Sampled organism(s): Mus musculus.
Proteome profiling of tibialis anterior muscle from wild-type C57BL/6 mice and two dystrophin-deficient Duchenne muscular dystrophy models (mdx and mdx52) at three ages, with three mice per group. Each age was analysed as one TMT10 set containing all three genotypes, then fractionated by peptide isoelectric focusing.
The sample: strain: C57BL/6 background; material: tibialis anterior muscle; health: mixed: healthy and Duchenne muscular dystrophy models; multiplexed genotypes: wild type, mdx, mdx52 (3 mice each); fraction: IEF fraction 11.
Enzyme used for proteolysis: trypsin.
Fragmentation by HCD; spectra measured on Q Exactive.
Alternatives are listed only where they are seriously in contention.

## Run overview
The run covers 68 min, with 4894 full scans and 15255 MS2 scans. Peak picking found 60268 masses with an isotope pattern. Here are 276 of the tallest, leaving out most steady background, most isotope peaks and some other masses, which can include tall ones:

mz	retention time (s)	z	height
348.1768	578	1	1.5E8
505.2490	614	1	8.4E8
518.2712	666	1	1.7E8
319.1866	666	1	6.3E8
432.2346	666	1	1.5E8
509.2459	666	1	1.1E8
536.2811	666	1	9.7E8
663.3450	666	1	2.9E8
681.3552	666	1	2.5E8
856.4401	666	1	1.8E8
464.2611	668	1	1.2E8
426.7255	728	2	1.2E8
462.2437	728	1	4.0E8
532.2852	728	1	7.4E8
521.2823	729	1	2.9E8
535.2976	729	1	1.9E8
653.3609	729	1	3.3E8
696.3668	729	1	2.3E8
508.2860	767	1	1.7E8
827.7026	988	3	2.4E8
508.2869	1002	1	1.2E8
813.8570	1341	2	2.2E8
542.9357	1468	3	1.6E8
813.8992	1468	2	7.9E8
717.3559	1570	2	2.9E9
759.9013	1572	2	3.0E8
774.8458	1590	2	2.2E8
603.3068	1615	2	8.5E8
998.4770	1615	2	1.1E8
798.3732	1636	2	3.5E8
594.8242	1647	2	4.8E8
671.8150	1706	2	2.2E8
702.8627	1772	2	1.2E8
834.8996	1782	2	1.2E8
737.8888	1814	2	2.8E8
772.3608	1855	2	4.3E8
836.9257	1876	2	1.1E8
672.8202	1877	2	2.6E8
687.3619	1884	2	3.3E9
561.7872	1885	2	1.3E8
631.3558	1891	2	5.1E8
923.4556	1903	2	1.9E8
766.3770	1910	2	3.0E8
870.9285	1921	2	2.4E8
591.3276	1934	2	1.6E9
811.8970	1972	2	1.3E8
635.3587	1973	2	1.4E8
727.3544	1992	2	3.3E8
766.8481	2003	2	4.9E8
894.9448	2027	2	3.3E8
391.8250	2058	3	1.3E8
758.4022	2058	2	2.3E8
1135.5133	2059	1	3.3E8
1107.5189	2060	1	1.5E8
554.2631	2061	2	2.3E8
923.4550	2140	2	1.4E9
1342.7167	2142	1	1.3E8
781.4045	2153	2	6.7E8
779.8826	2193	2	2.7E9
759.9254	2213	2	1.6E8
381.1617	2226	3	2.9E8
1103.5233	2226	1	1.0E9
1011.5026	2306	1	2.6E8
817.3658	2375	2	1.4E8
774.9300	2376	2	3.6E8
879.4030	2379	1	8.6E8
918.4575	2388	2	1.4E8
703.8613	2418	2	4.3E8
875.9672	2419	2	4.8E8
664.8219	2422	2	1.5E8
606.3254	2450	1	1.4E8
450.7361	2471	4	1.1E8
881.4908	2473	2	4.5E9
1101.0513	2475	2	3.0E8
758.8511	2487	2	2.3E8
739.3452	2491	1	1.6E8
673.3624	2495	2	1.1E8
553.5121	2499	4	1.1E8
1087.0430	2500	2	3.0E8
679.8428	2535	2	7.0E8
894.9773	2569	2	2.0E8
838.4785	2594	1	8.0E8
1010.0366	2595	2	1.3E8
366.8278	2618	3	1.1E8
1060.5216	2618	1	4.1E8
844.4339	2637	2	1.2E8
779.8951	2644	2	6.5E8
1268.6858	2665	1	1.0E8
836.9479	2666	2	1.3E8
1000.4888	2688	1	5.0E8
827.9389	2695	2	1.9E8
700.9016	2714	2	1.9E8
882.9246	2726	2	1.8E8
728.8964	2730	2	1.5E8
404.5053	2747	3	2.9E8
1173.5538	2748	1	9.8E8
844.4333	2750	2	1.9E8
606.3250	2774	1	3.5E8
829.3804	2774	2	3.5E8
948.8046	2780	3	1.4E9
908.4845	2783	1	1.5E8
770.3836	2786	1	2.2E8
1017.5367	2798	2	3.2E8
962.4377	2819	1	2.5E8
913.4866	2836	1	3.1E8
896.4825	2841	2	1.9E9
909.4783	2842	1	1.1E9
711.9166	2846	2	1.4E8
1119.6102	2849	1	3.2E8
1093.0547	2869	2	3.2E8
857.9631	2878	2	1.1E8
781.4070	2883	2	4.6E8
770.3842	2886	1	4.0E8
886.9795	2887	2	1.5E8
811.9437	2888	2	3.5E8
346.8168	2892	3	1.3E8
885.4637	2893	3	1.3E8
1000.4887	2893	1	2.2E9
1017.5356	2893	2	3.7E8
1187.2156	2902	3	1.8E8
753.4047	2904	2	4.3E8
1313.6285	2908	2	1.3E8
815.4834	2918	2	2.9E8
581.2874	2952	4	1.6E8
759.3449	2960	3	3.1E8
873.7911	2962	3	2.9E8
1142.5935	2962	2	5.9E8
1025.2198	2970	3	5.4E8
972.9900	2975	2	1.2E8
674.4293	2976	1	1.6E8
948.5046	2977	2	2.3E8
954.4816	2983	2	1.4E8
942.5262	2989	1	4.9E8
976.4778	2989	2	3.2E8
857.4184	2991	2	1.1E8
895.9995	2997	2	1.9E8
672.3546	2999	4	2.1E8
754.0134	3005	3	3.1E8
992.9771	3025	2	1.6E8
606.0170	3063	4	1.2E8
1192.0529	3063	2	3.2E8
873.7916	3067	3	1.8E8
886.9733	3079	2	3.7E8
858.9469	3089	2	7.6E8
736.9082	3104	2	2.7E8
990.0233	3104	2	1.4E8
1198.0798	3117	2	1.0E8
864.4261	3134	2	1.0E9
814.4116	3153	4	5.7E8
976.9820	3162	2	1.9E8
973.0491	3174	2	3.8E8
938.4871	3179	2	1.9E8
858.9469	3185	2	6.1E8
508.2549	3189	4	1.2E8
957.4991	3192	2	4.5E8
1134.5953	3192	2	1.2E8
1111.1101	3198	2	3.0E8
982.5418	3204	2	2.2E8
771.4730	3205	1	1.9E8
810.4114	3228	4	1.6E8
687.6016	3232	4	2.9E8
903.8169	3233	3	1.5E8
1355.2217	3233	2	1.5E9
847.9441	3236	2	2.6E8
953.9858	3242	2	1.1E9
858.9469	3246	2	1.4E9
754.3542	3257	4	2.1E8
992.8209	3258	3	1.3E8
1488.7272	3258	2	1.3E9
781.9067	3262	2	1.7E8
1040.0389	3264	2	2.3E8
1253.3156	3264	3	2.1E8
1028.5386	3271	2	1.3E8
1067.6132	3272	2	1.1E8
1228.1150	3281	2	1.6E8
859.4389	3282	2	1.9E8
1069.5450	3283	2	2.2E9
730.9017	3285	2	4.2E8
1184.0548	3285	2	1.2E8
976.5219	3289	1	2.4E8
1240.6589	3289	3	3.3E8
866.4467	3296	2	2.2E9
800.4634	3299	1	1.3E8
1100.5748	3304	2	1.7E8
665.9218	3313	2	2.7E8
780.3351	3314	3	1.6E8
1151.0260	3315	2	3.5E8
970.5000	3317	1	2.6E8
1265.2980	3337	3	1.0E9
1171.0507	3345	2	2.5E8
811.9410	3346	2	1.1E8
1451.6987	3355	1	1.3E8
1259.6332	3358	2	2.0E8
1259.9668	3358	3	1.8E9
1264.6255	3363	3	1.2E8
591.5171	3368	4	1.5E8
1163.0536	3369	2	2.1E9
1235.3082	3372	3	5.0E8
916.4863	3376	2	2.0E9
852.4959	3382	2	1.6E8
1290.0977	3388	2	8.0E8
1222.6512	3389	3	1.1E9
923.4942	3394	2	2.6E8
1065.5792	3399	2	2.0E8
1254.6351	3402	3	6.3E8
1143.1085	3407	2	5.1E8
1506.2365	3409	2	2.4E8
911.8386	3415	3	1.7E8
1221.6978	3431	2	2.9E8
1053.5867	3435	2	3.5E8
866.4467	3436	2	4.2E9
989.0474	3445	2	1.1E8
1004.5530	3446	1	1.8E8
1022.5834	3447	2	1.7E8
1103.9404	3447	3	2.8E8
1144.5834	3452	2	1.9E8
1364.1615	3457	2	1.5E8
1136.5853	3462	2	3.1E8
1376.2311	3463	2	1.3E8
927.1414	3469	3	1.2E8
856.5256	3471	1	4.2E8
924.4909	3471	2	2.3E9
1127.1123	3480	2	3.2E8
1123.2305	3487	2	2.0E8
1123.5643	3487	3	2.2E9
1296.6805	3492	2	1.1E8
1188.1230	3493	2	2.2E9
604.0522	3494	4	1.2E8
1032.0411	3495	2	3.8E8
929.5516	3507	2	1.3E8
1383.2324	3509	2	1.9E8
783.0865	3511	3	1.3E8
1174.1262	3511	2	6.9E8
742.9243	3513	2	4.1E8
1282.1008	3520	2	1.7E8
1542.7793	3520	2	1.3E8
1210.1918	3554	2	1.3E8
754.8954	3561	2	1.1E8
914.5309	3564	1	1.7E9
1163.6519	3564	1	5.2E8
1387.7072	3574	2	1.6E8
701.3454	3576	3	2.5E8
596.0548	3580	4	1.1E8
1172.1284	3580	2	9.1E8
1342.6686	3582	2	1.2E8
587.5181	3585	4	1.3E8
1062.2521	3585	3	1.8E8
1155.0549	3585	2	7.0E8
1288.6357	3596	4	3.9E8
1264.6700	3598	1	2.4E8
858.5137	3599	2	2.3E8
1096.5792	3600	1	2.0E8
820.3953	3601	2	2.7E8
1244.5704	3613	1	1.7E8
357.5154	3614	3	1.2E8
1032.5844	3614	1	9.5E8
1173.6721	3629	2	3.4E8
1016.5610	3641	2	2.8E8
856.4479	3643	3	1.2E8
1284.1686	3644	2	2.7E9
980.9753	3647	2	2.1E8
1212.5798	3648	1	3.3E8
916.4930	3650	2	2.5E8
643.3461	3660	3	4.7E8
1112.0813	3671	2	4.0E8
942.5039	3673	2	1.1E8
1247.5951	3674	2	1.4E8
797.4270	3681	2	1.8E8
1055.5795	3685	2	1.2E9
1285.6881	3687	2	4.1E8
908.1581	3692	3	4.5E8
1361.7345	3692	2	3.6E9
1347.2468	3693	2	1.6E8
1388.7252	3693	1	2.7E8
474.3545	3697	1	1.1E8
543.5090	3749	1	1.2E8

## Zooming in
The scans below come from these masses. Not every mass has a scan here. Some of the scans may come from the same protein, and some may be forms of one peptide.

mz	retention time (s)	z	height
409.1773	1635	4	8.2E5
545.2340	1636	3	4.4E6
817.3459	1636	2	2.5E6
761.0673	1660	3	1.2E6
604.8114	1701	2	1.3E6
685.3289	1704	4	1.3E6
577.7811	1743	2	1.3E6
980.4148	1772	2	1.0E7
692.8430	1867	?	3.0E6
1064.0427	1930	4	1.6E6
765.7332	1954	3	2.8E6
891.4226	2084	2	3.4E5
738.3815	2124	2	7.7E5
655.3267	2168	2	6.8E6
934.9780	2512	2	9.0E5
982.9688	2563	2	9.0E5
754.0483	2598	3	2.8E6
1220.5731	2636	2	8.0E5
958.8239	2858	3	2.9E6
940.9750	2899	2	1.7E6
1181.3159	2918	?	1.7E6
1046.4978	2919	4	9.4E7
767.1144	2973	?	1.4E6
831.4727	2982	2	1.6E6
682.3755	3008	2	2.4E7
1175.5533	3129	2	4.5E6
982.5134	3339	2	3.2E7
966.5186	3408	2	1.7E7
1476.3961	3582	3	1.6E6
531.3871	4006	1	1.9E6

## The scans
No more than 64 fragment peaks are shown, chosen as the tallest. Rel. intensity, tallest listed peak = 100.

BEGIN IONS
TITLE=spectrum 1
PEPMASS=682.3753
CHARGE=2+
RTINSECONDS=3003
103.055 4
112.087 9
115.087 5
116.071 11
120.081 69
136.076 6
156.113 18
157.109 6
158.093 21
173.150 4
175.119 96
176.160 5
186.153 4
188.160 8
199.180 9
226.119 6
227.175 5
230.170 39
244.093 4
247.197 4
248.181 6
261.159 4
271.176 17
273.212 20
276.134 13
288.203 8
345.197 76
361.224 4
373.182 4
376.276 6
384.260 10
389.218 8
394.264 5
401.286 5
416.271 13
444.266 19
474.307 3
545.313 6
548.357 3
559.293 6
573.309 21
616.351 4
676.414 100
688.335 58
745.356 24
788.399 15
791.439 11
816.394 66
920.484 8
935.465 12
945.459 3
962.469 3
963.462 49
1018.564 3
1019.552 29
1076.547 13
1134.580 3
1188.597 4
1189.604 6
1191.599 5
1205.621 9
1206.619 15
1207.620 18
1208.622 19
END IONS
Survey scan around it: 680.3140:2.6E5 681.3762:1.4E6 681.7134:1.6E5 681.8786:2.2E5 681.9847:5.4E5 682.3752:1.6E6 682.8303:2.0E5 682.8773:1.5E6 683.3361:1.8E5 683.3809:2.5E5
Suggested sequence: [TMT6plex]-DVEDGAFLLR (confidence 99%)
From: Sickle tail protein (Skt, A2AQ25)
Identified fragments:
m/z 175.119: y1
m/z 288.203: y2
m/z 401.286: y3
m/z 548.357: y4
m/z 676.414: y6
m/z 791.439: y7
m/z 920.484: y8
m/z 1019.552: y9
m/z 345.197: b1
m/z 444.266: b2
m/z 573.309: b3
m/z 688.335: b4
m/z 745.356: b5
m/z 816.394: b6
m/z 963.462: b7
m/z 1076.547: b8
m/z 157.109: y1-H2O
m/z 158.093: y1-NH3
m/z 271.176: y2-NH3
m/z 384.260: y3-NH3
m/z 945.459: b7-H2O
m/z 416.271: a2
m/z 545.313: a3
m/z 788.399: a6
m/z 935.465: a7
m/z 199.180: internal LL-CO
m/z 227.175: internal LL
m/z 244.093: internal DGA
m/z 261.159: internal FL
m/z 276.134: internal GAF
m/z 389.218: internal GAFL
m/z 112.087: imm R-NH3
m/z 120.081: imm F
m/z 230.170: cleaved tag

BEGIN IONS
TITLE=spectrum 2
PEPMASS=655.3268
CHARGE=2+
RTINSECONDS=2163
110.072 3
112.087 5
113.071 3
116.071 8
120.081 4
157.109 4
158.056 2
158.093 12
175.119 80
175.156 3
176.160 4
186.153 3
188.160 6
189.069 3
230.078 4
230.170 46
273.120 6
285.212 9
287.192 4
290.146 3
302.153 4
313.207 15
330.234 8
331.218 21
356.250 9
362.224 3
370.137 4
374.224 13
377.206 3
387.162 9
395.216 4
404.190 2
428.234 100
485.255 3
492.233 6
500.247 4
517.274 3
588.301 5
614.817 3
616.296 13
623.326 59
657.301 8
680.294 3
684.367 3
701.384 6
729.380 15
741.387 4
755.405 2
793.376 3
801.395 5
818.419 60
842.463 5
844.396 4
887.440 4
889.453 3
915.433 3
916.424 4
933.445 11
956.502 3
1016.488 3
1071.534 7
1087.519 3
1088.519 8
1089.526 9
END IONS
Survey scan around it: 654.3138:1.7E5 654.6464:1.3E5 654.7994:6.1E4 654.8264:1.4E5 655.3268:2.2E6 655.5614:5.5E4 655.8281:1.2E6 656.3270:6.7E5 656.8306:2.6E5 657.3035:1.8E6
Suggested sequence: [TMT6plex]-M[Oxidation]N[Deamidated]GMLLNDR (confidence 99%)
From: Polyadenylate-binding protein 1 (Pabpc1, P29341) (or a close relative)
Identified fragments:
m/z 175.119: y1
m/z 290.146: y2
m/z 404.190: y3
m/z 517.274: y4
m/z 818.419: y7
m/z 933.445: y8
m/z 377.206: b1
m/z 492.233: b2
m/z 680.294: b4
m/z 793.376: b5
m/z 157.109: y1-H2O
m/z 158.093: y1-NH3
m/z 273.120: y2-NH3
m/z 387.162: y3-NH3
m/z 500.247: y4-NH3
m/z 801.395: y7-NH3
m/z 915.433: y8-H2O
m/z 916.424: y8-NH3
m/z 428.234: b2-CH4SO
m/z 485.255: b3-CH4SO
m/z 616.296: b4-CH4SO
m/z 729.380: b5-CH4SO
m/z 842.463: b6-CH4SO
m/z 956.502: b7-CH4SO
m/z 1071.534: b8-CH4SO
m/z 623.326: precursor-CH4SO^2
m/z 302.153: internal GML
m/z 112.087: imm R-NH3
m/z 230.170: cleaved tag

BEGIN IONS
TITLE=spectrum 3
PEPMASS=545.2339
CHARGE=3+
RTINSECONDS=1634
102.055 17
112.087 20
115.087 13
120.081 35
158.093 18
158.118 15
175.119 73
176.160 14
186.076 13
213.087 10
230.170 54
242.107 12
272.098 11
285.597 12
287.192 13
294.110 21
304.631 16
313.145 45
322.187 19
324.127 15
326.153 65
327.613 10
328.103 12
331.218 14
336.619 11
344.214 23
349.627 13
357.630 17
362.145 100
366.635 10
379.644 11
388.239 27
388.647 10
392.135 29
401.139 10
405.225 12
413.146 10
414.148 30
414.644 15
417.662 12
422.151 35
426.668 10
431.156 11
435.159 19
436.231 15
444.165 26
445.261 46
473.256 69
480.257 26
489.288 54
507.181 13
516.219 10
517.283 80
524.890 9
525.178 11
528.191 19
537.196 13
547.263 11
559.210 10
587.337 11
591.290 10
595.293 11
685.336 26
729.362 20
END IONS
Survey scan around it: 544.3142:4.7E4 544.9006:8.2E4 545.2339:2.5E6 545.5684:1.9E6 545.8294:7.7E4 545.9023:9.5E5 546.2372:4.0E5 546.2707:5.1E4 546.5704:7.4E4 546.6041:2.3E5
Suggested sequence: [TMT6plex]-TGEPDEEEGTFR with a calcium ion in place of two protons (+37.947 Da); the site is not settled (confidence 90%)
From: Phospholemman (Fxyd1, Q9Z239)
Identified fragments:
m/z 175.119: y1
m/z 322.187: y2
m/z 480.257: y4
m/z 324.127: y5^2
m/z 388.647: y6^2
m/z 559.210: y9^2
m/z 331.218: b1
m/z 388.239: b2
m/z 517.283: b3
m/z 729.362: b5
m/z 158.093: y1-NH3
m/z 405.225: y3-H2O
m/z 379.644: y6-H2O^2
m/z 444.165: y7-H2O^2
m/z 489.288: a3
m/z 102.055: imm E
m/z 112.087: imm R-NH3
m/z 120.081: imm F
m/z 230.170: cleaved tag

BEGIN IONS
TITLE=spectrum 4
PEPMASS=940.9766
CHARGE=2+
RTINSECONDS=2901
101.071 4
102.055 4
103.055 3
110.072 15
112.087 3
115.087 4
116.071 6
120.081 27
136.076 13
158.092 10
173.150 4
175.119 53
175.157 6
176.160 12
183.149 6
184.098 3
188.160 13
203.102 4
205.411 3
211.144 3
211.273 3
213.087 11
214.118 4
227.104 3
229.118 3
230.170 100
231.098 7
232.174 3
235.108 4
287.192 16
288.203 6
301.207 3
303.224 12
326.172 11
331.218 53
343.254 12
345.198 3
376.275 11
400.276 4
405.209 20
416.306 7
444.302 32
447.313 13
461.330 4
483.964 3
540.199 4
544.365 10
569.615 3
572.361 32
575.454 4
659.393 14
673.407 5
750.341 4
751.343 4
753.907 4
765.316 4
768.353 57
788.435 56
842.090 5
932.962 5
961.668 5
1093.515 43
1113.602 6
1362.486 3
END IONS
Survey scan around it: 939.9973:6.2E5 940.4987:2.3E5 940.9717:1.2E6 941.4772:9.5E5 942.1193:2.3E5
Suggested sequence: [TMT6plex]-TLQTDPIDSFETER (confidence 99%)
From: Retinoblastoma-associated protein (Rb1, P13405)
Identified fragments:
m/z 175.119: y1
m/z 405.209: y3
m/z 768.353: y6
m/z 1093.515: y9
m/z 331.218: b1
m/z 444.302: b2
m/z 572.361: b3
m/z 673.407: b4
m/z 788.435: b5
m/z 1113.602: b8
m/z 158.092: y1-NH3
m/z 750.341: y6-H2O
m/z 303.224: a1
m/z 416.306: a2
m/z 544.365: a3
m/z 183.149: internal PI-CO
m/z 203.102: internal ET-CO
m/z 211.144: internal PI
m/z 213.087: internal DP
m/z 229.118: internal ID
m/z 231.098: internal ET
m/z 235.108: internal SF
m/z 326.172: internal DPI
m/z 101.071: imm Q
m/z 102.055: imm E
m/z 112.087: imm R-NH3
m/z 120.081: imm F
m/z 230.170: cleaved tag

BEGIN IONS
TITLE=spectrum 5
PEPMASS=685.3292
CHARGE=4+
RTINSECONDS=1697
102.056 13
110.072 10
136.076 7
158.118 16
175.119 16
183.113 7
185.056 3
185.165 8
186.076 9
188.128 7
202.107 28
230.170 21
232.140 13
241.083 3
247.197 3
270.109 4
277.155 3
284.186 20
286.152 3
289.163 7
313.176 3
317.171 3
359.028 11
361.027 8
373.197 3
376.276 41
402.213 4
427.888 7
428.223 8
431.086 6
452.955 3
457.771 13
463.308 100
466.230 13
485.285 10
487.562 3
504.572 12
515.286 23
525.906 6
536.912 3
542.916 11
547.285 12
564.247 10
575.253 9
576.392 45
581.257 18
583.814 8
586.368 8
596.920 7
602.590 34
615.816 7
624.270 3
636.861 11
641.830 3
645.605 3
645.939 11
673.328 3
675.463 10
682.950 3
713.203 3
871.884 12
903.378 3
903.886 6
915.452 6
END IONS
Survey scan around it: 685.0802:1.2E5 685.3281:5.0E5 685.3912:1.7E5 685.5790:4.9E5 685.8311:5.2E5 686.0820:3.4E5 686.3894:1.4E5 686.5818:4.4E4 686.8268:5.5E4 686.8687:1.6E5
Suggested sequence: [TMT6plex]-K[TMT6plex]M[Oxidation]EDDHDDDDDEEVISK[TMT6plex] (confidence 99%)
From: General transcription factor 3C polypeptide 1 (Gtf3c1, Q8K284)
Identified fragments:
m/z 376.276: y1
m/z 463.308: y2
m/z 576.392: y3
m/z 675.463: y4
m/z 547.285: b5^2
m/z 615.816: b6^2
m/z 673.328: b7^2
m/z 487.562: b8^3
m/z 525.906: b9^3
m/z 564.247: b10^3
m/z 903.378: b11^2
m/z 602.590: b11^3
m/z 645.605: b12^3
m/z 871.884: y13-H2O^2
m/z 102.056: imm E
m/z 110.072: imm H
m/z 230.170: cleaved tag
m/z 903.886: b11^2+i

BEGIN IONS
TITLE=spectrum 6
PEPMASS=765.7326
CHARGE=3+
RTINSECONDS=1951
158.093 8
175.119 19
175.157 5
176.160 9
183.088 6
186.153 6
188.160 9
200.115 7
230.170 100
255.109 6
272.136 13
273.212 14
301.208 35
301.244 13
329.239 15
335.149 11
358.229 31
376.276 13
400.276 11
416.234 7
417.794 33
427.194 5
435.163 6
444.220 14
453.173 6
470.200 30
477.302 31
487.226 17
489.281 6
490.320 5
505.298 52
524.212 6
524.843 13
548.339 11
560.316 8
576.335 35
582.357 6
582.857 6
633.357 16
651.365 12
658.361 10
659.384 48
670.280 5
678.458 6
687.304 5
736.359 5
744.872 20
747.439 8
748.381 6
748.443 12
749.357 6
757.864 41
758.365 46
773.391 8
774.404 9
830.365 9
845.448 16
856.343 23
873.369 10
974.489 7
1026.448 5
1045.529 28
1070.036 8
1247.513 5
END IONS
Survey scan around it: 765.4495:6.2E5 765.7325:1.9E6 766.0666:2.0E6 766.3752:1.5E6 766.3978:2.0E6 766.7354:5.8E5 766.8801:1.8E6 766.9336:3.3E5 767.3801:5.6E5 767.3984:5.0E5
Suggested sequence: [TMT6plex]-VAE[Methyl]DDEDDDVDTK[TMT6plex]K[TMT6plex] (confidence 30%) or [TMT6plex]-VAED[Methyl]DEDDDVDTK[TMT6plex]K[TMT6plex] (confidence 5%) or none of these (confidence 65%)
From: Prothymosin alpha (Ptma, P26350), if the peptide is right
Identified fragments, taking the likeliest candidate:
m/z 376.276: y1
m/z 417.794: y3^2
m/z 524.843: y5^2
m/z 582.357: y6^2
m/z 329.239: b1
m/z 400.276: b2
m/z 658.361: b4
m/z 773.391: b5
m/z 1247.513: b9
m/z 301.244: a1
m/z 230.170: cleaved tag
m/z 582.857: y6^2+i

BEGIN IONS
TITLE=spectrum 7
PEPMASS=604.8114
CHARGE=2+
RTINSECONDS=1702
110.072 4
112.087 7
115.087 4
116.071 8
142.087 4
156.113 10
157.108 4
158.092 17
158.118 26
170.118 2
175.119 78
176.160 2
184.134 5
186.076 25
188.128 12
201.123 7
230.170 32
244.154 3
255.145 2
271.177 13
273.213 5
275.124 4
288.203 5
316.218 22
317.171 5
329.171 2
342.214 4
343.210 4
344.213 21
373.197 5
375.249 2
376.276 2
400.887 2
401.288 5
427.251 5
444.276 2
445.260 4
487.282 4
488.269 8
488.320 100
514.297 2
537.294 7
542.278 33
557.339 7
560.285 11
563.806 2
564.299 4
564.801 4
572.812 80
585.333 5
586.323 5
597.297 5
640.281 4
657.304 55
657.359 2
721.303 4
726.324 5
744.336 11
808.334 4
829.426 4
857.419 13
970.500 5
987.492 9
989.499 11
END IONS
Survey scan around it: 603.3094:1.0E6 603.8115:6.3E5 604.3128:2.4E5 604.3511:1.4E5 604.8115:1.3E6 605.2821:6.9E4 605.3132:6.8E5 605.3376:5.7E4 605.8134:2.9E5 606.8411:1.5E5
Suggested sequence: [TMT6plex]-NM[Oxidation]DN[Deamidated]SLLR (confidence 99%)
From: Calpain-3 (Capn3, Q64691)
Identified fragments:
m/z 175.119: y1
m/z 288.203: y2
m/z 401.288: y3
m/z 488.320: y4
m/z 344.213: b1
m/z 721.303: b4
m/z 808.334: b5
m/z 157.108: y1-H2O
m/z 158.092: y1-NH3
m/z 271.177: y2-NH3
m/z 585.333: y5-H2O
m/z 586.323: y5-NH3
m/z 427.251: b2-CH4SO
m/z 542.278: b3-CH4SO
m/z 657.304: b4-CH4SO
m/z 744.336: b5-CH4SO
m/z 857.419: b6-CH4SO
m/z 970.500: b7-CH4SO
m/z 316.218: a1
m/z 572.812: precursor-CH4SO^2
m/z 112.087: imm R-NH3
m/z 230.170: cleaved tag

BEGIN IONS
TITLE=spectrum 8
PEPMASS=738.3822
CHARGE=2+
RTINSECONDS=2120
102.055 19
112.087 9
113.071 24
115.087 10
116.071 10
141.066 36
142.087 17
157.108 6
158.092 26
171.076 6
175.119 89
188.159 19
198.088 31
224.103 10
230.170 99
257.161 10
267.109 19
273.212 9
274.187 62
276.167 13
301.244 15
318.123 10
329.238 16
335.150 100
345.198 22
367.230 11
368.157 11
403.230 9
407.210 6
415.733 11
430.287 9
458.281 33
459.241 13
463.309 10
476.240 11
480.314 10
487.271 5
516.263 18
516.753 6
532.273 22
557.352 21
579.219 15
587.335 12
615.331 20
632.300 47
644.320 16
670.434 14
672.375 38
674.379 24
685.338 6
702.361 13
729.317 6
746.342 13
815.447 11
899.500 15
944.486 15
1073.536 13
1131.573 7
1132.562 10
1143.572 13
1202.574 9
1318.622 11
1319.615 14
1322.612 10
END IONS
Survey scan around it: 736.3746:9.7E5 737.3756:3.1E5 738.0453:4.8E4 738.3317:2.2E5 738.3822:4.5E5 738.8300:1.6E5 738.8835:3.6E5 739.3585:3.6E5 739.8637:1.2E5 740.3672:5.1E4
Suggested sequence: [TMT6plex]-DNGVSLEEEVR (confidence 99%)
From: Apolipoprotein B receptor (Apobr, Q8VBT6)
Identified fragments:
m/z 175.119: y1
m/z 274.187: y2
m/z 403.230: y3
m/z 532.273: y4
m/z 1131.573: y10
m/z 345.198: b1
m/z 459.241: b2
m/z 516.263: b3
m/z 615.331: b4
m/z 702.361: b5
m/z 815.447: b6
m/z 944.486: b7
m/z 1073.536: b8
m/z 1202.574: b9
m/z 157.108: y1-H2O
m/z 158.092: y1-NH3
m/z 257.161: y2-NH3
m/z 685.338: b5-NH3
m/z 587.335: a4
m/z 102.055: imm E
m/z 112.087: imm R-NH3
m/z 230.170: cleaved tag

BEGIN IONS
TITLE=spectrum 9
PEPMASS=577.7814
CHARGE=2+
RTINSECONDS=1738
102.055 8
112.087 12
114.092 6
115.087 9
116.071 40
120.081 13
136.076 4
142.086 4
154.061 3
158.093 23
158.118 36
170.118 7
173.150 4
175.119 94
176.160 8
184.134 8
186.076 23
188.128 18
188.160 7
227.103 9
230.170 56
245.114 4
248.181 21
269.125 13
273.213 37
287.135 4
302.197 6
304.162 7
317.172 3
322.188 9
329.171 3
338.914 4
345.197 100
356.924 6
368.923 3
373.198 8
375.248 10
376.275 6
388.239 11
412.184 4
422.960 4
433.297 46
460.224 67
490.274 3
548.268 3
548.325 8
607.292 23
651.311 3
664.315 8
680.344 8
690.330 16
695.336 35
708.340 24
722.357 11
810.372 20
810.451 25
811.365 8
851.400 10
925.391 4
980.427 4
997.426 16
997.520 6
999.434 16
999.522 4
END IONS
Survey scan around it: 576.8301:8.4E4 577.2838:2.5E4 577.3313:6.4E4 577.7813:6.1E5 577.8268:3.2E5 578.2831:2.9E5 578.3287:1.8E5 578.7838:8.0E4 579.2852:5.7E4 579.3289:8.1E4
Suggested sequence: [TMT6plex]-DDFTE[Methyl]ER (confidence 90%)
From: Succinate dehydrogenase [ubiquinone] iron-sulfur subunit, mitochondrial (Sdhb, Q9CQA3)
Identified fragments:
m/z 175.119: y1
m/z 304.162: y2
m/z 548.268: y4
m/z 695.336: y5
m/z 345.197: b1
m/z 460.224: b2
m/z 607.292: b3
m/z 708.340: b4
m/z 851.400: b5
m/z 158.093: y1-NH3
m/z 287.135: y2-NH3
m/z 690.330: b4-H2O
m/z 680.344: a4
m/z 227.103: internal TE[Methyl]-H2O
m/z 245.114: internal TE[Methyl]
m/z 102.055: imm E
m/z 112.087: imm R-NH3
m/z 120.081: imm F
m/z 230.170: cleaved tag

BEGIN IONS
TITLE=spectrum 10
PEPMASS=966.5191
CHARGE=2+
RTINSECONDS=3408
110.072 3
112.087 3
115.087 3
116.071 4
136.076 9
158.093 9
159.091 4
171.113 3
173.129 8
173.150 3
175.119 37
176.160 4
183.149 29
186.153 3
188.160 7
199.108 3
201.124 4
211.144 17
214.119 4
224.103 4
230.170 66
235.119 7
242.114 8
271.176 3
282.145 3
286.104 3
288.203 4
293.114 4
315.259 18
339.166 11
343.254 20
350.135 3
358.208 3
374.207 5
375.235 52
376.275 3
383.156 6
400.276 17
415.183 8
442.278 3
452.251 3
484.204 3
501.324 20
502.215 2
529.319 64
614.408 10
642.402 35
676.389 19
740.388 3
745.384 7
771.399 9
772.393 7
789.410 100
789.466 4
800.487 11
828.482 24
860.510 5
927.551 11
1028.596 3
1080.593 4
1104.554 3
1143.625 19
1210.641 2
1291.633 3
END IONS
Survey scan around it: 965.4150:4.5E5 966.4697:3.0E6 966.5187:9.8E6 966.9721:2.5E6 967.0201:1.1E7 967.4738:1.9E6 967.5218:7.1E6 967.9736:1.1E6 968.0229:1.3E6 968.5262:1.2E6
Suggested sequence: [TMT6plex]-LGELWVTDPTTDSLR (confidence 99%)
From: Tenascin XB (Tnxb, A0A5F8MPH8)
Identified fragments:
m/z 175.119: y1
m/z 288.203: y2
m/z 375.235: y3
m/z 789.410: y7
m/z 1104.554: y10
m/z 343.254: b1
m/z 400.276: b2
m/z 529.319: b3
m/z 642.402: b4
m/z 828.482: b5
m/z 927.551: b6
m/z 1028.596: b7
m/z 1143.625: b8
m/z 158.093: y1-NH3
m/z 271.176: y2-NH3
m/z 358.208: y3-NH3
m/z 771.399: y7-H2O
m/z 315.259: a1
m/z 501.324: a3
m/z 614.408: a4
m/z 800.487: a5
m/z 171.113: internal PT-CO
m/z 173.129: internal VT-CO
m/z 199.108: internal PT
m/z 201.124: internal VT
m/z 415.183: internal TDPT
m/z 502.215: internal PTTDS
m/z 112.087: imm R-NH3
m/z 159.091: imm W
m/z 230.170: cleaved tag

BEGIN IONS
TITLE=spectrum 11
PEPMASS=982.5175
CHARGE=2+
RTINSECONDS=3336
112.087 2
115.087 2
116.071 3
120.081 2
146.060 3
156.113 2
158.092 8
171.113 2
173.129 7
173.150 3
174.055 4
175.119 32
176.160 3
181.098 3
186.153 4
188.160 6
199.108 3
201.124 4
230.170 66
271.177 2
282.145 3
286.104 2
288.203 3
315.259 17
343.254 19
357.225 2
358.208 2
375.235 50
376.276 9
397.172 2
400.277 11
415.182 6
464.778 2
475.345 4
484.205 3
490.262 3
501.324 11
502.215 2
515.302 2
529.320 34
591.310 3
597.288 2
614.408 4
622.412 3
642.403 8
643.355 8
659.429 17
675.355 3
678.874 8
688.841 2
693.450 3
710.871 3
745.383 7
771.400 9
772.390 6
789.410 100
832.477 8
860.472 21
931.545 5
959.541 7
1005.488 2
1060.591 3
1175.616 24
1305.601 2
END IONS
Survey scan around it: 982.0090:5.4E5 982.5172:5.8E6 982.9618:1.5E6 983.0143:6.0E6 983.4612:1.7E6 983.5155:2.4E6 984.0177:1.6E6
Compared with scan 10, this peptide measures about 32.00 Da heavier. The peaks in common include that scan's b1, b2, b3, b4, y1, y2, y3 and y7. Shifted by that mass: scan 10's b5 to 860.472, b6 to 959.541, b7 to 1060.591, b8 to 1175.616.
Suggested sequence: [TMT6plex]-LGELW[Dioxidation]VTDPTTDSLR (confidence 90%)
From: Tenascin XB (Tnxb, A0A5F8MPH8)
Identified fragments:
m/z 175.119: y1
m/z 288.203: y2
m/z 375.235: y3
m/z 490.262: y4
m/z 591.310: y5
m/z 789.410: y7
m/z 1005.488: y9
m/z 343.254: b1
m/z 400.277: b2
m/z 529.320: b3
m/z 642.403: b4
m/z 860.472: b5
m/z 959.541: b6
m/z 1060.591: b7
m/z 1175.616: b8
m/z 158.092: y1-NH3
m/z 271.177: y2-NH3
m/z 357.225: y3-H2O
m/z 358.208: y3-NH3
m/z 771.400: y7-H2O
m/z 772.390: y7-NH3
m/z 1305.601: y11-NH3
m/z 315.259: a1
m/z 501.324: a3
m/z 614.408: a4
m/z 832.477: a5
m/z 931.545: a6
m/z 171.113: internal PT-CO
m/z 173.129: internal VT-CO
m/z 181.098: internal PT-H2O
m/z 199.108: internal PT
m/z 201.124: internal VT
m/z 415.182: internal TDPT
m/z 502.215: internal PTTDS
m/z 112.087: imm R-NH3
m/z 230.170: cleaved tag

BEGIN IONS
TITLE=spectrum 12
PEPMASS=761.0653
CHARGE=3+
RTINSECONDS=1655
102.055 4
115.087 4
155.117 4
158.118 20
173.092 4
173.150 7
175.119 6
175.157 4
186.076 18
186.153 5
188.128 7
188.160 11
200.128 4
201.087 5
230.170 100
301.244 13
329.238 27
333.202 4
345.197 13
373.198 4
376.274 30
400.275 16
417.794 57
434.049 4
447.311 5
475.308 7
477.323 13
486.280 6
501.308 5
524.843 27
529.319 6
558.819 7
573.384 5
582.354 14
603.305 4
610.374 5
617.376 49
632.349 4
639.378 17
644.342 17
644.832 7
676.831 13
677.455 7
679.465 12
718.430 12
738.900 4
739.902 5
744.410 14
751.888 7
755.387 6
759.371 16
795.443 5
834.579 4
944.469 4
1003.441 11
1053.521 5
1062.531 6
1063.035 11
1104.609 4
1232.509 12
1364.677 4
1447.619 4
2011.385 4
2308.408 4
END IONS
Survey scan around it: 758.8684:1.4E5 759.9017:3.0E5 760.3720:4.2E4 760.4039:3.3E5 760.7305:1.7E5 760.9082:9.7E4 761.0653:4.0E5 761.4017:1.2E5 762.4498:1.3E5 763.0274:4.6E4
Suggested sequence: [TMT6plex]-VAEDDEDDDVDTK[TMT6plex]K[TMT6plex] (confidence 90%)
From: Prothymosin alpha (Ptma, P26350)
Identified fragments:
m/z 376.274: y1
m/z 834.579: y3
m/z 417.794: y3^2
m/z 475.308: y4^2
m/z 524.843: y5^2
m/z 582.354: y6^2
m/z 329.238: b1
m/z 400.275: b2
m/z 529.319: b3
m/z 644.342: b4
m/z 759.371: b5
m/z 1003.441: b7
m/z 301.244: a1
m/z 755.387: precursor-NH3^3
m/z 102.055: imm E
m/z 230.170: cleaved tag

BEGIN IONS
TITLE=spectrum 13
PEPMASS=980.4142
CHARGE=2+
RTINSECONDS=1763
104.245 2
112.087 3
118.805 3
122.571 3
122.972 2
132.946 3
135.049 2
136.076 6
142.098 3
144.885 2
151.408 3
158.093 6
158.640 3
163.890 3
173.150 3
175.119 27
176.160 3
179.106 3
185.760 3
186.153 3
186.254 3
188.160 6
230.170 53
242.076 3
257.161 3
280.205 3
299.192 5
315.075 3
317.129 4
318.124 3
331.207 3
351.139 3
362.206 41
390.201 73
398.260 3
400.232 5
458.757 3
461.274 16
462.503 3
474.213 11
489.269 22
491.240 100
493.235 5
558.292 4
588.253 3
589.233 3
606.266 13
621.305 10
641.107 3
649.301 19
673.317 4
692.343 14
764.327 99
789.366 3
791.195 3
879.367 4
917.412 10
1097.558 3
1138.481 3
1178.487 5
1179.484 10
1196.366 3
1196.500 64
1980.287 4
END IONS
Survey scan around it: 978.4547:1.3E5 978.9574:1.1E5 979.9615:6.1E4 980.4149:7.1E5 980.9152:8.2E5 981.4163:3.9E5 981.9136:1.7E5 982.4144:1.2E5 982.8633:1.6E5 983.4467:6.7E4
Suggested sequence: [TMT6plex]-C[Carbamidomethyl]VC[Carbamidomethyl]DPGYSGEDC[Carbamidomethyl]GVR (confidence 99%)
From: Tenascin XB (Tnxb, A0A5F8MPH8)
Identified fragments:
m/z 175.119: y1
m/z 331.207: y3
m/z 491.240: y4
m/z 606.266: y5
m/z 879.367: y8
m/z 1196.500: y11
m/z 390.201: b1
m/z 489.269: b2
m/z 649.301: b3
m/z 764.327: b4
m/z 158.093: y1-NH3
m/z 257.161: y2-NH3
m/z 474.213: y4-NH3
m/z 588.253: y5-H2O
m/z 1178.487: y11-H2O
m/z 1179.484: y11-NH3
m/z 362.206: a1
m/z 461.274: a2
m/z 621.305: a3
m/z 317.129: internal C[Carbamidomethyl]GV
m/z 112.087: imm R-NH3
m/z 136.076: imm Y
m/z 230.170: cleaved tag

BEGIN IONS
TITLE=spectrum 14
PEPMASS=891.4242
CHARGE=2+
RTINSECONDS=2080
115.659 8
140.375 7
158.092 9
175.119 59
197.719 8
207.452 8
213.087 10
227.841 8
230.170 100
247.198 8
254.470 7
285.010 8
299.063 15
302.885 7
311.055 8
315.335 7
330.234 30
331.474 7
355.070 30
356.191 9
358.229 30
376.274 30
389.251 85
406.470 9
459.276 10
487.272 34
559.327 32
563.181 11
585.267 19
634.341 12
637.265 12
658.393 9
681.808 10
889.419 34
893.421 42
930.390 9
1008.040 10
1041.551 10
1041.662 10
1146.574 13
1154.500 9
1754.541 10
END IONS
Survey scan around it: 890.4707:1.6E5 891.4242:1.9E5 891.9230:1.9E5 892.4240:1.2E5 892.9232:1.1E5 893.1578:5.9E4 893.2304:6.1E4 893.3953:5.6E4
Suggested sequence: [TMT6plex]-QEFGSDQC[Carbamidomethyl]PDLTR (confidence 95%)
From: Rho GTPase-activating protein 31 (Arhgap31, A6X8Z5)
Identified fragments:
m/z 175.119: y1
m/z 389.251: y3
m/z 889.419: y7
m/z 358.229: b1
m/z 487.272: b2
m/z 634.341: b3
m/z 893.421: b6
m/z 158.092: y1-NH3
m/z 330.234: a1
m/z 459.276: a2
m/z 213.087: internal PD
m/z 230.170: cleaved tag

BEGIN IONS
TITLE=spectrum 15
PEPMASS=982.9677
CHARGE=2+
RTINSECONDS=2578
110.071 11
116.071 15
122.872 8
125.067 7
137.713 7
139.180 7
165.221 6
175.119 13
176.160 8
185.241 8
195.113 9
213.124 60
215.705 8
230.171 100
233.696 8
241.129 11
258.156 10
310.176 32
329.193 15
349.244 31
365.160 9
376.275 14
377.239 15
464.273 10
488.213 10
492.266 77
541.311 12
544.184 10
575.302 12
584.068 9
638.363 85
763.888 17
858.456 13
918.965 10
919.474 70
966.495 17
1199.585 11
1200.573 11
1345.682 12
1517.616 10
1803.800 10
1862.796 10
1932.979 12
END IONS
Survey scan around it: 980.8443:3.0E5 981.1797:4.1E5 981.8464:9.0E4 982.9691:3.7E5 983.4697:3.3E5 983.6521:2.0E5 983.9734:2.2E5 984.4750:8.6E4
Suggested sequence: [TMT6plex]-FDM[Oxidation]LM[Oxidation]SPEDTRAPPP (confidence 90%)
From: Leucine-rich repeat-containing protein 20 (Lrrc20, Q8CI70)
Identified fragments:
m/z 116.071: y1
m/z 213.124: y2
m/z 310.176: y3
m/z 638.363: y6
m/z 377.239: b1
m/z 492.266: b2
m/z 195.113: y2-H2O
m/z 575.302: b3-CH4SO
m/z 349.244: a1
m/z 464.273: a2
m/z 329.193: internal TRA
m/z 230.171: cleaved tag

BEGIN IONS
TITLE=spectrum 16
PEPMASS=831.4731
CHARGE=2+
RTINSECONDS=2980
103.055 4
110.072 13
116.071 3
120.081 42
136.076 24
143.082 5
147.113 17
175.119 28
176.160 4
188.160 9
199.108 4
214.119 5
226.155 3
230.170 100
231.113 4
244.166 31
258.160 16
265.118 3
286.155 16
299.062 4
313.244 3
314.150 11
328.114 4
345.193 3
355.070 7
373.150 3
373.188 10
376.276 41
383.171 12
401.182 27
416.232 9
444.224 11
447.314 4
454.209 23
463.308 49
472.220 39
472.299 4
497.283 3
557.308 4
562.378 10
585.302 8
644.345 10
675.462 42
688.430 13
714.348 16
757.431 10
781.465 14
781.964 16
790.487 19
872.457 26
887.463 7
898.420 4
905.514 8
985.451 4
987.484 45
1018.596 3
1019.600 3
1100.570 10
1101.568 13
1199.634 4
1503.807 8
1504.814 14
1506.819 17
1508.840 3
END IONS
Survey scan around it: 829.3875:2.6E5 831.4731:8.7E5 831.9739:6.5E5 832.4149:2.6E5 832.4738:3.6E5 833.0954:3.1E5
Suggested sequence: [TMT6plex]-GEK[Succinyl]LDDLVSK[TMT6plex] (confidence 90%)
From: Synaptobrevin homolog YKT6 (Ykt6, Q9CQW1)
Identified fragments:
m/z 376.276: y1
m/z 463.308: y2
m/z 562.378: y3
m/z 675.462: y4
m/z 790.487: y5
m/z 905.514: y6
m/z 1018.596: y7
m/z 416.232: b2
m/z 644.345: b3
m/z 757.431: b4
m/z 872.457: b5
m/z 987.484: b6
m/z 1100.570: b7
m/z 1199.634: b8
m/z 230.170: cleaved tag
m/z 1019.600: y7+i

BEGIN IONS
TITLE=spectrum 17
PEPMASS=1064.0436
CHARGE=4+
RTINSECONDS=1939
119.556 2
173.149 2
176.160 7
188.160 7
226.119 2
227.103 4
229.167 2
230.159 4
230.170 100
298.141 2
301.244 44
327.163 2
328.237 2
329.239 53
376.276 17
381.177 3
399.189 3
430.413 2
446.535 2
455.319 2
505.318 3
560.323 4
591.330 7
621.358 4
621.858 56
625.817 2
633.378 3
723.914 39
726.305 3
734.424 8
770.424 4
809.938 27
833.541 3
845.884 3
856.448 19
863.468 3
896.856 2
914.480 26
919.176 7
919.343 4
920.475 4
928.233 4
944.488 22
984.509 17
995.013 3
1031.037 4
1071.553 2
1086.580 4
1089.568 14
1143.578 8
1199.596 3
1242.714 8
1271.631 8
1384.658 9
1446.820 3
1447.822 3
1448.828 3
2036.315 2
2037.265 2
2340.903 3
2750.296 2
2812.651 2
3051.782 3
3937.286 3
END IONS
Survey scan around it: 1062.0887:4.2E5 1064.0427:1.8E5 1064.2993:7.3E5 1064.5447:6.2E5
Suggested sequence: [TMT6plex]-VPQESK[TMT6plex]DPAEGN[Deamidated]GAQPEATPGDGDK[TMT6plex]PEETQEK[TMT6plex] (confidence 95%)
From: Neutral alpha-glucosidase AB (Ganab, Q8BHN3)
Identified fragments:
m/z 376.276: y1
m/z 505.318: y2
m/z 633.378: y3
m/z 734.424: y4
m/z 863.468: y5
m/z 1089.568: y7
m/z 1446.820: y8
m/z 723.914: y8^2
m/z 809.938: y10^2
m/z 944.488: y13^2
m/z 995.013: y14^2
m/z 1143.578: y17^2
m/z 1271.631: y20^2
m/z 329.239: b1
m/z 770.424: b5
m/z 1242.714: b7
m/z 621.858: b7^2
m/z 856.448: b12^2
m/z 920.475: b14^2
m/z 984.509: b15^2
m/z 1071.553: y7-H2O
m/z 301.244: a1
m/z 226.119: internal PQ
m/z 227.103: internal PE
m/z 298.141: internal PAE
m/z 399.189: internal PEAT
m/z 455.319: internal K[TMT6plex]P
m/z 560.323: internal SK[TMT6plex]D
m/z 914.480: internal PQESK[TMT6plex]D
m/z 230.170: cleaved tag
m/z 1447.822: y8+i
m/z 1448.828: y8+2i

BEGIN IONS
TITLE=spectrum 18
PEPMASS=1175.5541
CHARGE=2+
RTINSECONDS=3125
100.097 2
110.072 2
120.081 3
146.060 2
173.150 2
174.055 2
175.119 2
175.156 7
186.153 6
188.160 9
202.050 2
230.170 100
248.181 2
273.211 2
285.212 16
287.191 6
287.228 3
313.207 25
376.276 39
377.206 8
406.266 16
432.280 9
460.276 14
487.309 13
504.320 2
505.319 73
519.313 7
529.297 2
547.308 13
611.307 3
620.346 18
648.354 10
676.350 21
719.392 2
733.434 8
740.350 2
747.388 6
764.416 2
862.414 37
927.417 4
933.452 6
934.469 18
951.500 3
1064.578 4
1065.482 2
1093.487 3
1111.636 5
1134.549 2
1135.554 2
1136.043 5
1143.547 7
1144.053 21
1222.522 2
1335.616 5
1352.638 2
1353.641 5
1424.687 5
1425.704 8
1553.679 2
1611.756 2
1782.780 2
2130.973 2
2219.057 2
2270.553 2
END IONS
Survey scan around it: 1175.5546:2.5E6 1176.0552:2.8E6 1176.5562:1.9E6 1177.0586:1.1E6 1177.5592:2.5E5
Suggested sequence: [TMT6plex]-M[Oxidation]FSEADAC[Carbamidomethyl]ELW[Dioxidation]IDEK[TMT6plex] (confidence 90%)
From: Spectrin beta chain, non-erythrocytic 1 (Sptbn1, Q62261)
Identified fragments:
m/z 376.276: y1
m/z 505.319: y2
m/z 620.346: y3
m/z 733.434: y4
m/z 951.500: y5
m/z 1064.578: y6
m/z 1424.687: y9
m/z 377.206: b1
m/z 611.307: b3
m/z 740.350: b4
m/z 487.309: y2-H2O
m/z 934.469: y5-NH3
m/z 460.276: b2-CH4SO
m/z 547.308: b3-CH4SO
m/z 676.350: b4-CH4SO
m/z 747.388: b5-CH4SO
m/z 862.414: b6-CH4SO
m/z 933.452: b7-CH4SO
m/z 1093.487: b8-CH4SO
m/z 1222.522: b9-CH4SO
m/z 1335.616: b10-CH4SO
m/z 1553.679: b11-CH4SO
m/z 1143.547: precursor-CH4SO^2
m/z 120.081: imm F
m/z 230.170: cleaved tag

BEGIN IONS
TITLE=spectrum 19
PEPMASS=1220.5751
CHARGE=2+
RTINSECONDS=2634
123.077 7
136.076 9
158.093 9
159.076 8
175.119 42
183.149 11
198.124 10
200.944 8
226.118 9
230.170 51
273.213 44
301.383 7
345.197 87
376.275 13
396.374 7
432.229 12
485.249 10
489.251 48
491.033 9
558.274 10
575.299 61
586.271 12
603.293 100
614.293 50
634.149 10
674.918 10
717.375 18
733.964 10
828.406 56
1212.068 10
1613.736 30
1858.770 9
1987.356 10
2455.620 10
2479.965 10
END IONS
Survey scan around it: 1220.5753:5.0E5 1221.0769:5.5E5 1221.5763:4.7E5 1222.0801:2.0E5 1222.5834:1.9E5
Suggested sequence: [TMT6plex]-DSGNPQPLVNAQC[Carbamidomethyl]TDEFYR (confidence 90%)
From: Transient receptor potential cation channel subfamily V member 2 (Trpv2, Q9WTR1)
Identified fragments:
m/z 175.119: y1
m/z 485.249: y3
m/z 614.293: y4
m/z 345.197: b1
m/z 432.229: b2
m/z 489.251: b3
m/z 603.293: b4
m/z 828.406: b6
m/z 158.093: y1-NH3
m/z 586.271: b4-NH3
m/z 575.299: a4
m/z 1212.068: precursor-NH3^2
m/z 198.124: internal PQ-CO
m/z 226.118: internal PQ
m/z 136.076: imm Y
m/z 230.170: cleaved tag

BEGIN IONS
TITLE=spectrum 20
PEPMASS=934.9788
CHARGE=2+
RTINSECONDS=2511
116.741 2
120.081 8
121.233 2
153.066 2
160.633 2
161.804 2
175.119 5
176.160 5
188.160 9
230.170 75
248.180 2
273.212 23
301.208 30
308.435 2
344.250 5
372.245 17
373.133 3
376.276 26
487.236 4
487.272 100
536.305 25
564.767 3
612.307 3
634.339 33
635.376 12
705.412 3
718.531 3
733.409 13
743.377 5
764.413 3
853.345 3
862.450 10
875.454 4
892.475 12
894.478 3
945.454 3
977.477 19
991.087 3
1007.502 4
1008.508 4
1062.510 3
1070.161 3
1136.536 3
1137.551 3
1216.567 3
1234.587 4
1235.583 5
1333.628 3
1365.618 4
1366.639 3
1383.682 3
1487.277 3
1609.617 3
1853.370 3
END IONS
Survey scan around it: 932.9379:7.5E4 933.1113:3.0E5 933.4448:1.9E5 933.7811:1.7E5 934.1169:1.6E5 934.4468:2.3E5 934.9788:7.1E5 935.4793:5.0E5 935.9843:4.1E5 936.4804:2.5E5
Suggested sequence: [TMT6plex]-AADFVEDQEVC[Carbamidomethyl]K[TMT6plex] (confidence 99%)
From: Albumin (Alb, P07724)
Identified fragments:
m/z 376.276: y1
m/z 536.305: y2
m/z 635.376: y3
m/z 764.413: y4
m/z 892.475: y5
m/z 1007.502: y6
m/z 1136.536: y7
m/z 301.208: b1
m/z 372.245: b2
m/z 487.272: b3
m/z 634.339: b4
m/z 733.409: b5
m/z 862.450: b6
m/z 977.477: b7
m/z 1234.587: b9
m/z 875.454: y5-NH3
m/z 1216.567: b9-H2O
m/z 273.212: a1
m/z 344.250: a2
m/z 705.412: a5
m/z 373.133: internal EDQ
m/z 120.081: imm F
m/z 230.170: cleaved tag
m/z 1008.508: y6+i
m/z 1235.583: b9+i

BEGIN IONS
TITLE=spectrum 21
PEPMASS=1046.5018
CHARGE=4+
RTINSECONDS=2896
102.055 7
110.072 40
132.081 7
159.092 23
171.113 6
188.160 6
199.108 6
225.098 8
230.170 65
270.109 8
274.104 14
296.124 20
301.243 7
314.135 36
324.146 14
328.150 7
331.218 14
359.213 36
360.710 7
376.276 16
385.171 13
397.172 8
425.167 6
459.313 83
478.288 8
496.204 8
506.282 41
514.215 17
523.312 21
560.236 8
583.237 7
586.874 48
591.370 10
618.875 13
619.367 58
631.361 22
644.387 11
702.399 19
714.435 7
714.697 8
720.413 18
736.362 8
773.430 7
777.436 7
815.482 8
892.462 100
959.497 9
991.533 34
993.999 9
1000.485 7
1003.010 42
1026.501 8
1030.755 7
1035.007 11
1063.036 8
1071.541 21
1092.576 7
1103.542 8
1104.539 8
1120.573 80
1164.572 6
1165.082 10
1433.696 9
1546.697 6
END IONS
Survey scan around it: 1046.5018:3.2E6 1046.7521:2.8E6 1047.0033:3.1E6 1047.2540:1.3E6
Suggested sequence: [TMT6plex]-EFITGDVEPTDAESAWHSENEEEDK[TMT6plex]LAGDM[Oxidation]K[TMT6plex] (confidence 90%)
From: Nucleosome assembly protein 1-like 4 (Nap1l4, Q78ZA7)
Identified fragments:
m/z 376.276: y1
m/z 523.312: y2
m/z 618.875: y7^2
m/z 1035.007: y14^2
m/z 1103.542: y15^2
m/z 359.213: b1
m/z 506.282: b2
m/z 619.367: b3
m/z 720.413: b4
m/z 777.436: b5
m/z 892.462: b6
m/z 991.533: b7
m/z 1120.573: b8
m/z 1433.696: b11
m/z 459.313: y2-CH4SO
m/z 631.361: y4-CH4SO
m/z 815.482: y6-CH4SO
m/z 586.874: y7-CH4SO^2
m/z 1003.010: y14-CH4SO^2
m/z 1026.501: y14-NH3^2
m/z 1071.541: y15-CH4SO^2
m/z 702.399: b4-H2O
m/z 331.218: a1
m/z 478.288: a2
m/z 591.370: a3
m/z 1092.576: a8
m/z 171.113: internal PT-CO
m/z 199.108: internal PT
m/z 225.098: internal HS
m/z 274.104: internal TGD
m/z 296.124: internal PTD-H2O
m/z 314.135: internal PTD
m/z 324.146: internal WH
m/z 328.150: internal EPT
m/z 385.171: internal PTDA
m/z 514.215: internal PTDAE
m/z 102.055: imm E
m/z 110.072: imm H
m/z 159.092: imm W
m/z 230.170: cleaved tag

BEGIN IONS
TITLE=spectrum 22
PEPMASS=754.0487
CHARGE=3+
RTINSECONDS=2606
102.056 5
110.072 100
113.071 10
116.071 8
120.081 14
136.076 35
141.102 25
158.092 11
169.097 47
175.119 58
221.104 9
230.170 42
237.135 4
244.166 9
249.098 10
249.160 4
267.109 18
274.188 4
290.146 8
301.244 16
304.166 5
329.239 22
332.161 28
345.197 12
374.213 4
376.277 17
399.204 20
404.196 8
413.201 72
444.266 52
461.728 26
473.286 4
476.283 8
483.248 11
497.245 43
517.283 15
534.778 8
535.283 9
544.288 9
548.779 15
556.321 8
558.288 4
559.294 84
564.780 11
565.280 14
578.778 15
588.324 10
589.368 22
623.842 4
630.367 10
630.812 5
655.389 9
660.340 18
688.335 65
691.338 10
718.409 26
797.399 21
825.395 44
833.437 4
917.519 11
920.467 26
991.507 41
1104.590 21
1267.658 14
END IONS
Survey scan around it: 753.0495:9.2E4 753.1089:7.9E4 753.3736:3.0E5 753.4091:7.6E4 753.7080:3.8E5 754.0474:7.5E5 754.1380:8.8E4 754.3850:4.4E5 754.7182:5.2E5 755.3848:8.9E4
Suggested sequence: [TMT6plex]-VN[Deamidated]DEHPAYLASDEITTVR (confidence 99%)
From: Dynamin-like GTPase OPA1, mitochondrial (Opa1, P58281)
Identified fragments:
m/z 175.119: y1
m/z 274.188: y2
m/z 476.283: y4
m/z 589.368: y5
m/z 718.409: y6
m/z 833.437: y7
m/z 920.467: y8
m/z 991.507: y9
m/z 1104.590: y10
m/z 1267.658: y11
m/z 329.239: b1
m/z 444.266: b2
m/z 559.294: b3
m/z 688.335: b4
m/z 825.395: b5
m/z 413.201: b5^2
m/z 461.728: b6^2
m/z 497.245: b7^2
m/z 578.778: b8^2
m/z 158.092: y1-NH3
m/z 544.288: y10-NH3^2
m/z 404.196: b5-H2O^2
m/z 301.244: a1
m/z 660.340: a4
m/z 797.399: a5
m/z 141.102: internal PA-CO
m/z 169.097: internal PA
m/z 249.098: internal EH-H2O
m/z 267.109: internal EH
m/z 332.161: internal PAY
m/z 102.056: imm E
m/z 110.072: imm H
m/z 136.076: imm Y
m/z 230.170: cleaved tag

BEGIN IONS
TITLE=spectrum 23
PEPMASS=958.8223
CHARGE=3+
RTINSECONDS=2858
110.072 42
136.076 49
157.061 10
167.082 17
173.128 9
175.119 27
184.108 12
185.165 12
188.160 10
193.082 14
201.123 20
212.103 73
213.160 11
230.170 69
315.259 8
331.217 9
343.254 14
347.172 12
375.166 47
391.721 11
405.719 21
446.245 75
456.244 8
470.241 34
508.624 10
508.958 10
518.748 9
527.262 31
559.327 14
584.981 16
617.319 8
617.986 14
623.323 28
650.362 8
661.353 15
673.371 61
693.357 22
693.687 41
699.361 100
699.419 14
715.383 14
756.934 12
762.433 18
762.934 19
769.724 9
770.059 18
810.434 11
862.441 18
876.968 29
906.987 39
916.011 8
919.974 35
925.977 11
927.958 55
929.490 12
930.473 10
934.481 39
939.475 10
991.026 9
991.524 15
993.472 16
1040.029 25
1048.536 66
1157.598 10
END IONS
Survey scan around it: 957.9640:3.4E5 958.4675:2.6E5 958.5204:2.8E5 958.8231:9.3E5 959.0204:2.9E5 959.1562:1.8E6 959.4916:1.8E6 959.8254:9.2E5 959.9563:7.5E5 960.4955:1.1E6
Suggested sequence: [TMT6plex]-TDLNHENLK[TMT6plex]GGDDLDPNYVLSS (confidence 99%)
From: Creatine kinase M-type (Ckm, P07310)
Identified fragments:
m/z 193.082: y2
m/z 331.217: b1
m/z 446.245: b2
m/z 559.327: b3
m/z 673.371: b4
m/z 810.434: b5
m/z 405.719: b5^2
m/z 939.475: b6
m/z 470.241: b6^2
m/z 527.262: b7^2
m/z 762.433: b9^2
m/z 876.968: b12^2
m/z 934.481: b13^2
m/z 991.026: b14^2
m/z 1048.536: b15^2
m/z 518.748: b7-NH3^2
m/z 1040.029: b15-NH3^2
m/z 375.166: internal PNY
m/z 110.072: imm H
m/z 136.076: imm Y
m/z 230.170: cleaved tag
m/z 762.934: b9^2+i
m/z 991.524: b14^2+i

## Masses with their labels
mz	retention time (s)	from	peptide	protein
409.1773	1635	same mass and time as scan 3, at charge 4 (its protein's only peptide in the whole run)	[TMT6plex]-TGEPDEEEGTFR with a calcium ion in place of two protons (+37.947 Da); the site is not settled	Fxyd1 (rests on one peptide)
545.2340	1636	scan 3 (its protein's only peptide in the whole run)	[TMT6plex]-TGEPDEEEGTFR + a calcium ion in place of two protons (+37.947 Da) (site open)	Fxyd1 (rests on one peptide)
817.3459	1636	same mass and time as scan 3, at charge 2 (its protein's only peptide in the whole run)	[TMT6plex]-TGEPDEEEGTFR, carrying a calcium ion in place of two protons (+37.947 Da) at an undetermined site	Fxyd1 (rests on one peptide)
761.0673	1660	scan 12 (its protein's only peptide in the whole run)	[TMT6plex]-VAEDDEDDDVDTK[TMT6plex]K[TMT6plex]	Ptma (rests on one peptide)
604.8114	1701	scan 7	[TMT6plex]-NM[Oxidation]DN[Deamidated]SLLR	Capn3
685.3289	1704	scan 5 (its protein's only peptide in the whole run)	[TMT6plex]-K[TMT6plex]M[Oxidation]EDDHDDDDDEEVISK[TMT6plex]	Gtf3c1 (rests on one peptide)
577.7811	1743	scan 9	[TMT6plex]-DDFTE[Methyl]ER	Sdhb
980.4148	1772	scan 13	[TMT6plex]-C[Carbamidomethyl]VC[Carbamidomethyl]DPGYSGEDC[Carbamidomethyl]GVR	Tnxb
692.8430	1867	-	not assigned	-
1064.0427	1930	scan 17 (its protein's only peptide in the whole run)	[TMT6plex]-VPQESK[TMT6plex]DPAEGN[Deamidated]GAQPEATPGDGDK[TMT6plex]PEETQEK[TMT6plex]	Ganab (rests on one peptide)
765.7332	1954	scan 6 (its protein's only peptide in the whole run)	[TMT6plex]-VAE[Methyl]DDEDDDVDTK[TMT6plex]K[TMT6plex] (only a guess)	Ptma, if the peptide is right (rests on one peptide)
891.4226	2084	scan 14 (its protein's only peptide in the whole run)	[TMT6plex]-QEFGSDQC[Carbamidomethyl]PDLTR	Arhgap31 (rests on one peptide)
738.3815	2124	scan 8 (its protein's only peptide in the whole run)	[TMT6plex]-DNGVSLEEEVR	Apobr (rests on one peptide)
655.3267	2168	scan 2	[TMT6plex]-M[Oxidation]N[Deamidated]GMLLNDR	Pabpc1 (or a close relative)
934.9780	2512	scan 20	[TMT6plex]-AADFVEDQEVC[Carbamidomethyl]K[TMT6plex]	Alb
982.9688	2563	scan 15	[TMT6plex]-FDM[Oxidation]LM[Oxidation]SPEDTRAPPP	Lrrc20
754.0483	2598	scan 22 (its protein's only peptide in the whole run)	[TMT6plex]-VN[Deamidated]DEHPAYLASDEITTVR	Opa1 (rests on one peptide)
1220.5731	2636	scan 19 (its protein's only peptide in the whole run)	[TMT6plex]-DSGNPQPLVNAQC[Carbamidomethyl]TDEFYR	Trpv2 (rests on one peptide)
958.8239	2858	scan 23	[TMT6plex]-TDLNHENLK[TMT6plex]GGDDLDPNYVLSS	Ckm
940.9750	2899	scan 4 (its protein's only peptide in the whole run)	[TMT6plex]-TLQTDPIDSFETER	Rb1 (rests on one peptide)
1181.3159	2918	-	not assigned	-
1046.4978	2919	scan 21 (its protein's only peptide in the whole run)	[TMT6plex]-EFITGDVEPTDAESAWHSENEEEDK[TMT6plex]LAGDM[Oxidation]K[TMT6plex]	Nap1l4 (rests on one peptide)
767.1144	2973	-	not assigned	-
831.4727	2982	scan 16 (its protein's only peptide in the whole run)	[TMT6plex]-GEK[Succinyl]LDDLVSK[TMT6plex]	Ykt6 (rests on one peptide)
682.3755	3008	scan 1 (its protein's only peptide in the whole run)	[TMT6plex]-DVEDGAFLLR	Skt (rests on one peptide)
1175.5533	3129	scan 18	[TMT6plex]-M[Oxidation]FSEADAC[Carbamidomethyl]ELW[Dioxidation]IDEK[TMT6plex]	Sptbn1
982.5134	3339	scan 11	[TMT6plex]-LGELW[Dioxidation]VTDPTTDSLR	Tnxb
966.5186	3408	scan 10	[TMT6plex]-LGELWVTDPTTDSLR	Tnxb
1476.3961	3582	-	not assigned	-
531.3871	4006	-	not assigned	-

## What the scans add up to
- Scans 10, 11 and 13: 2 peptides of Tenascin XB (Tnxb, A0A5F8MPH8). These scans cover residues 251-265 and 2000-2014 of its 4356 residues.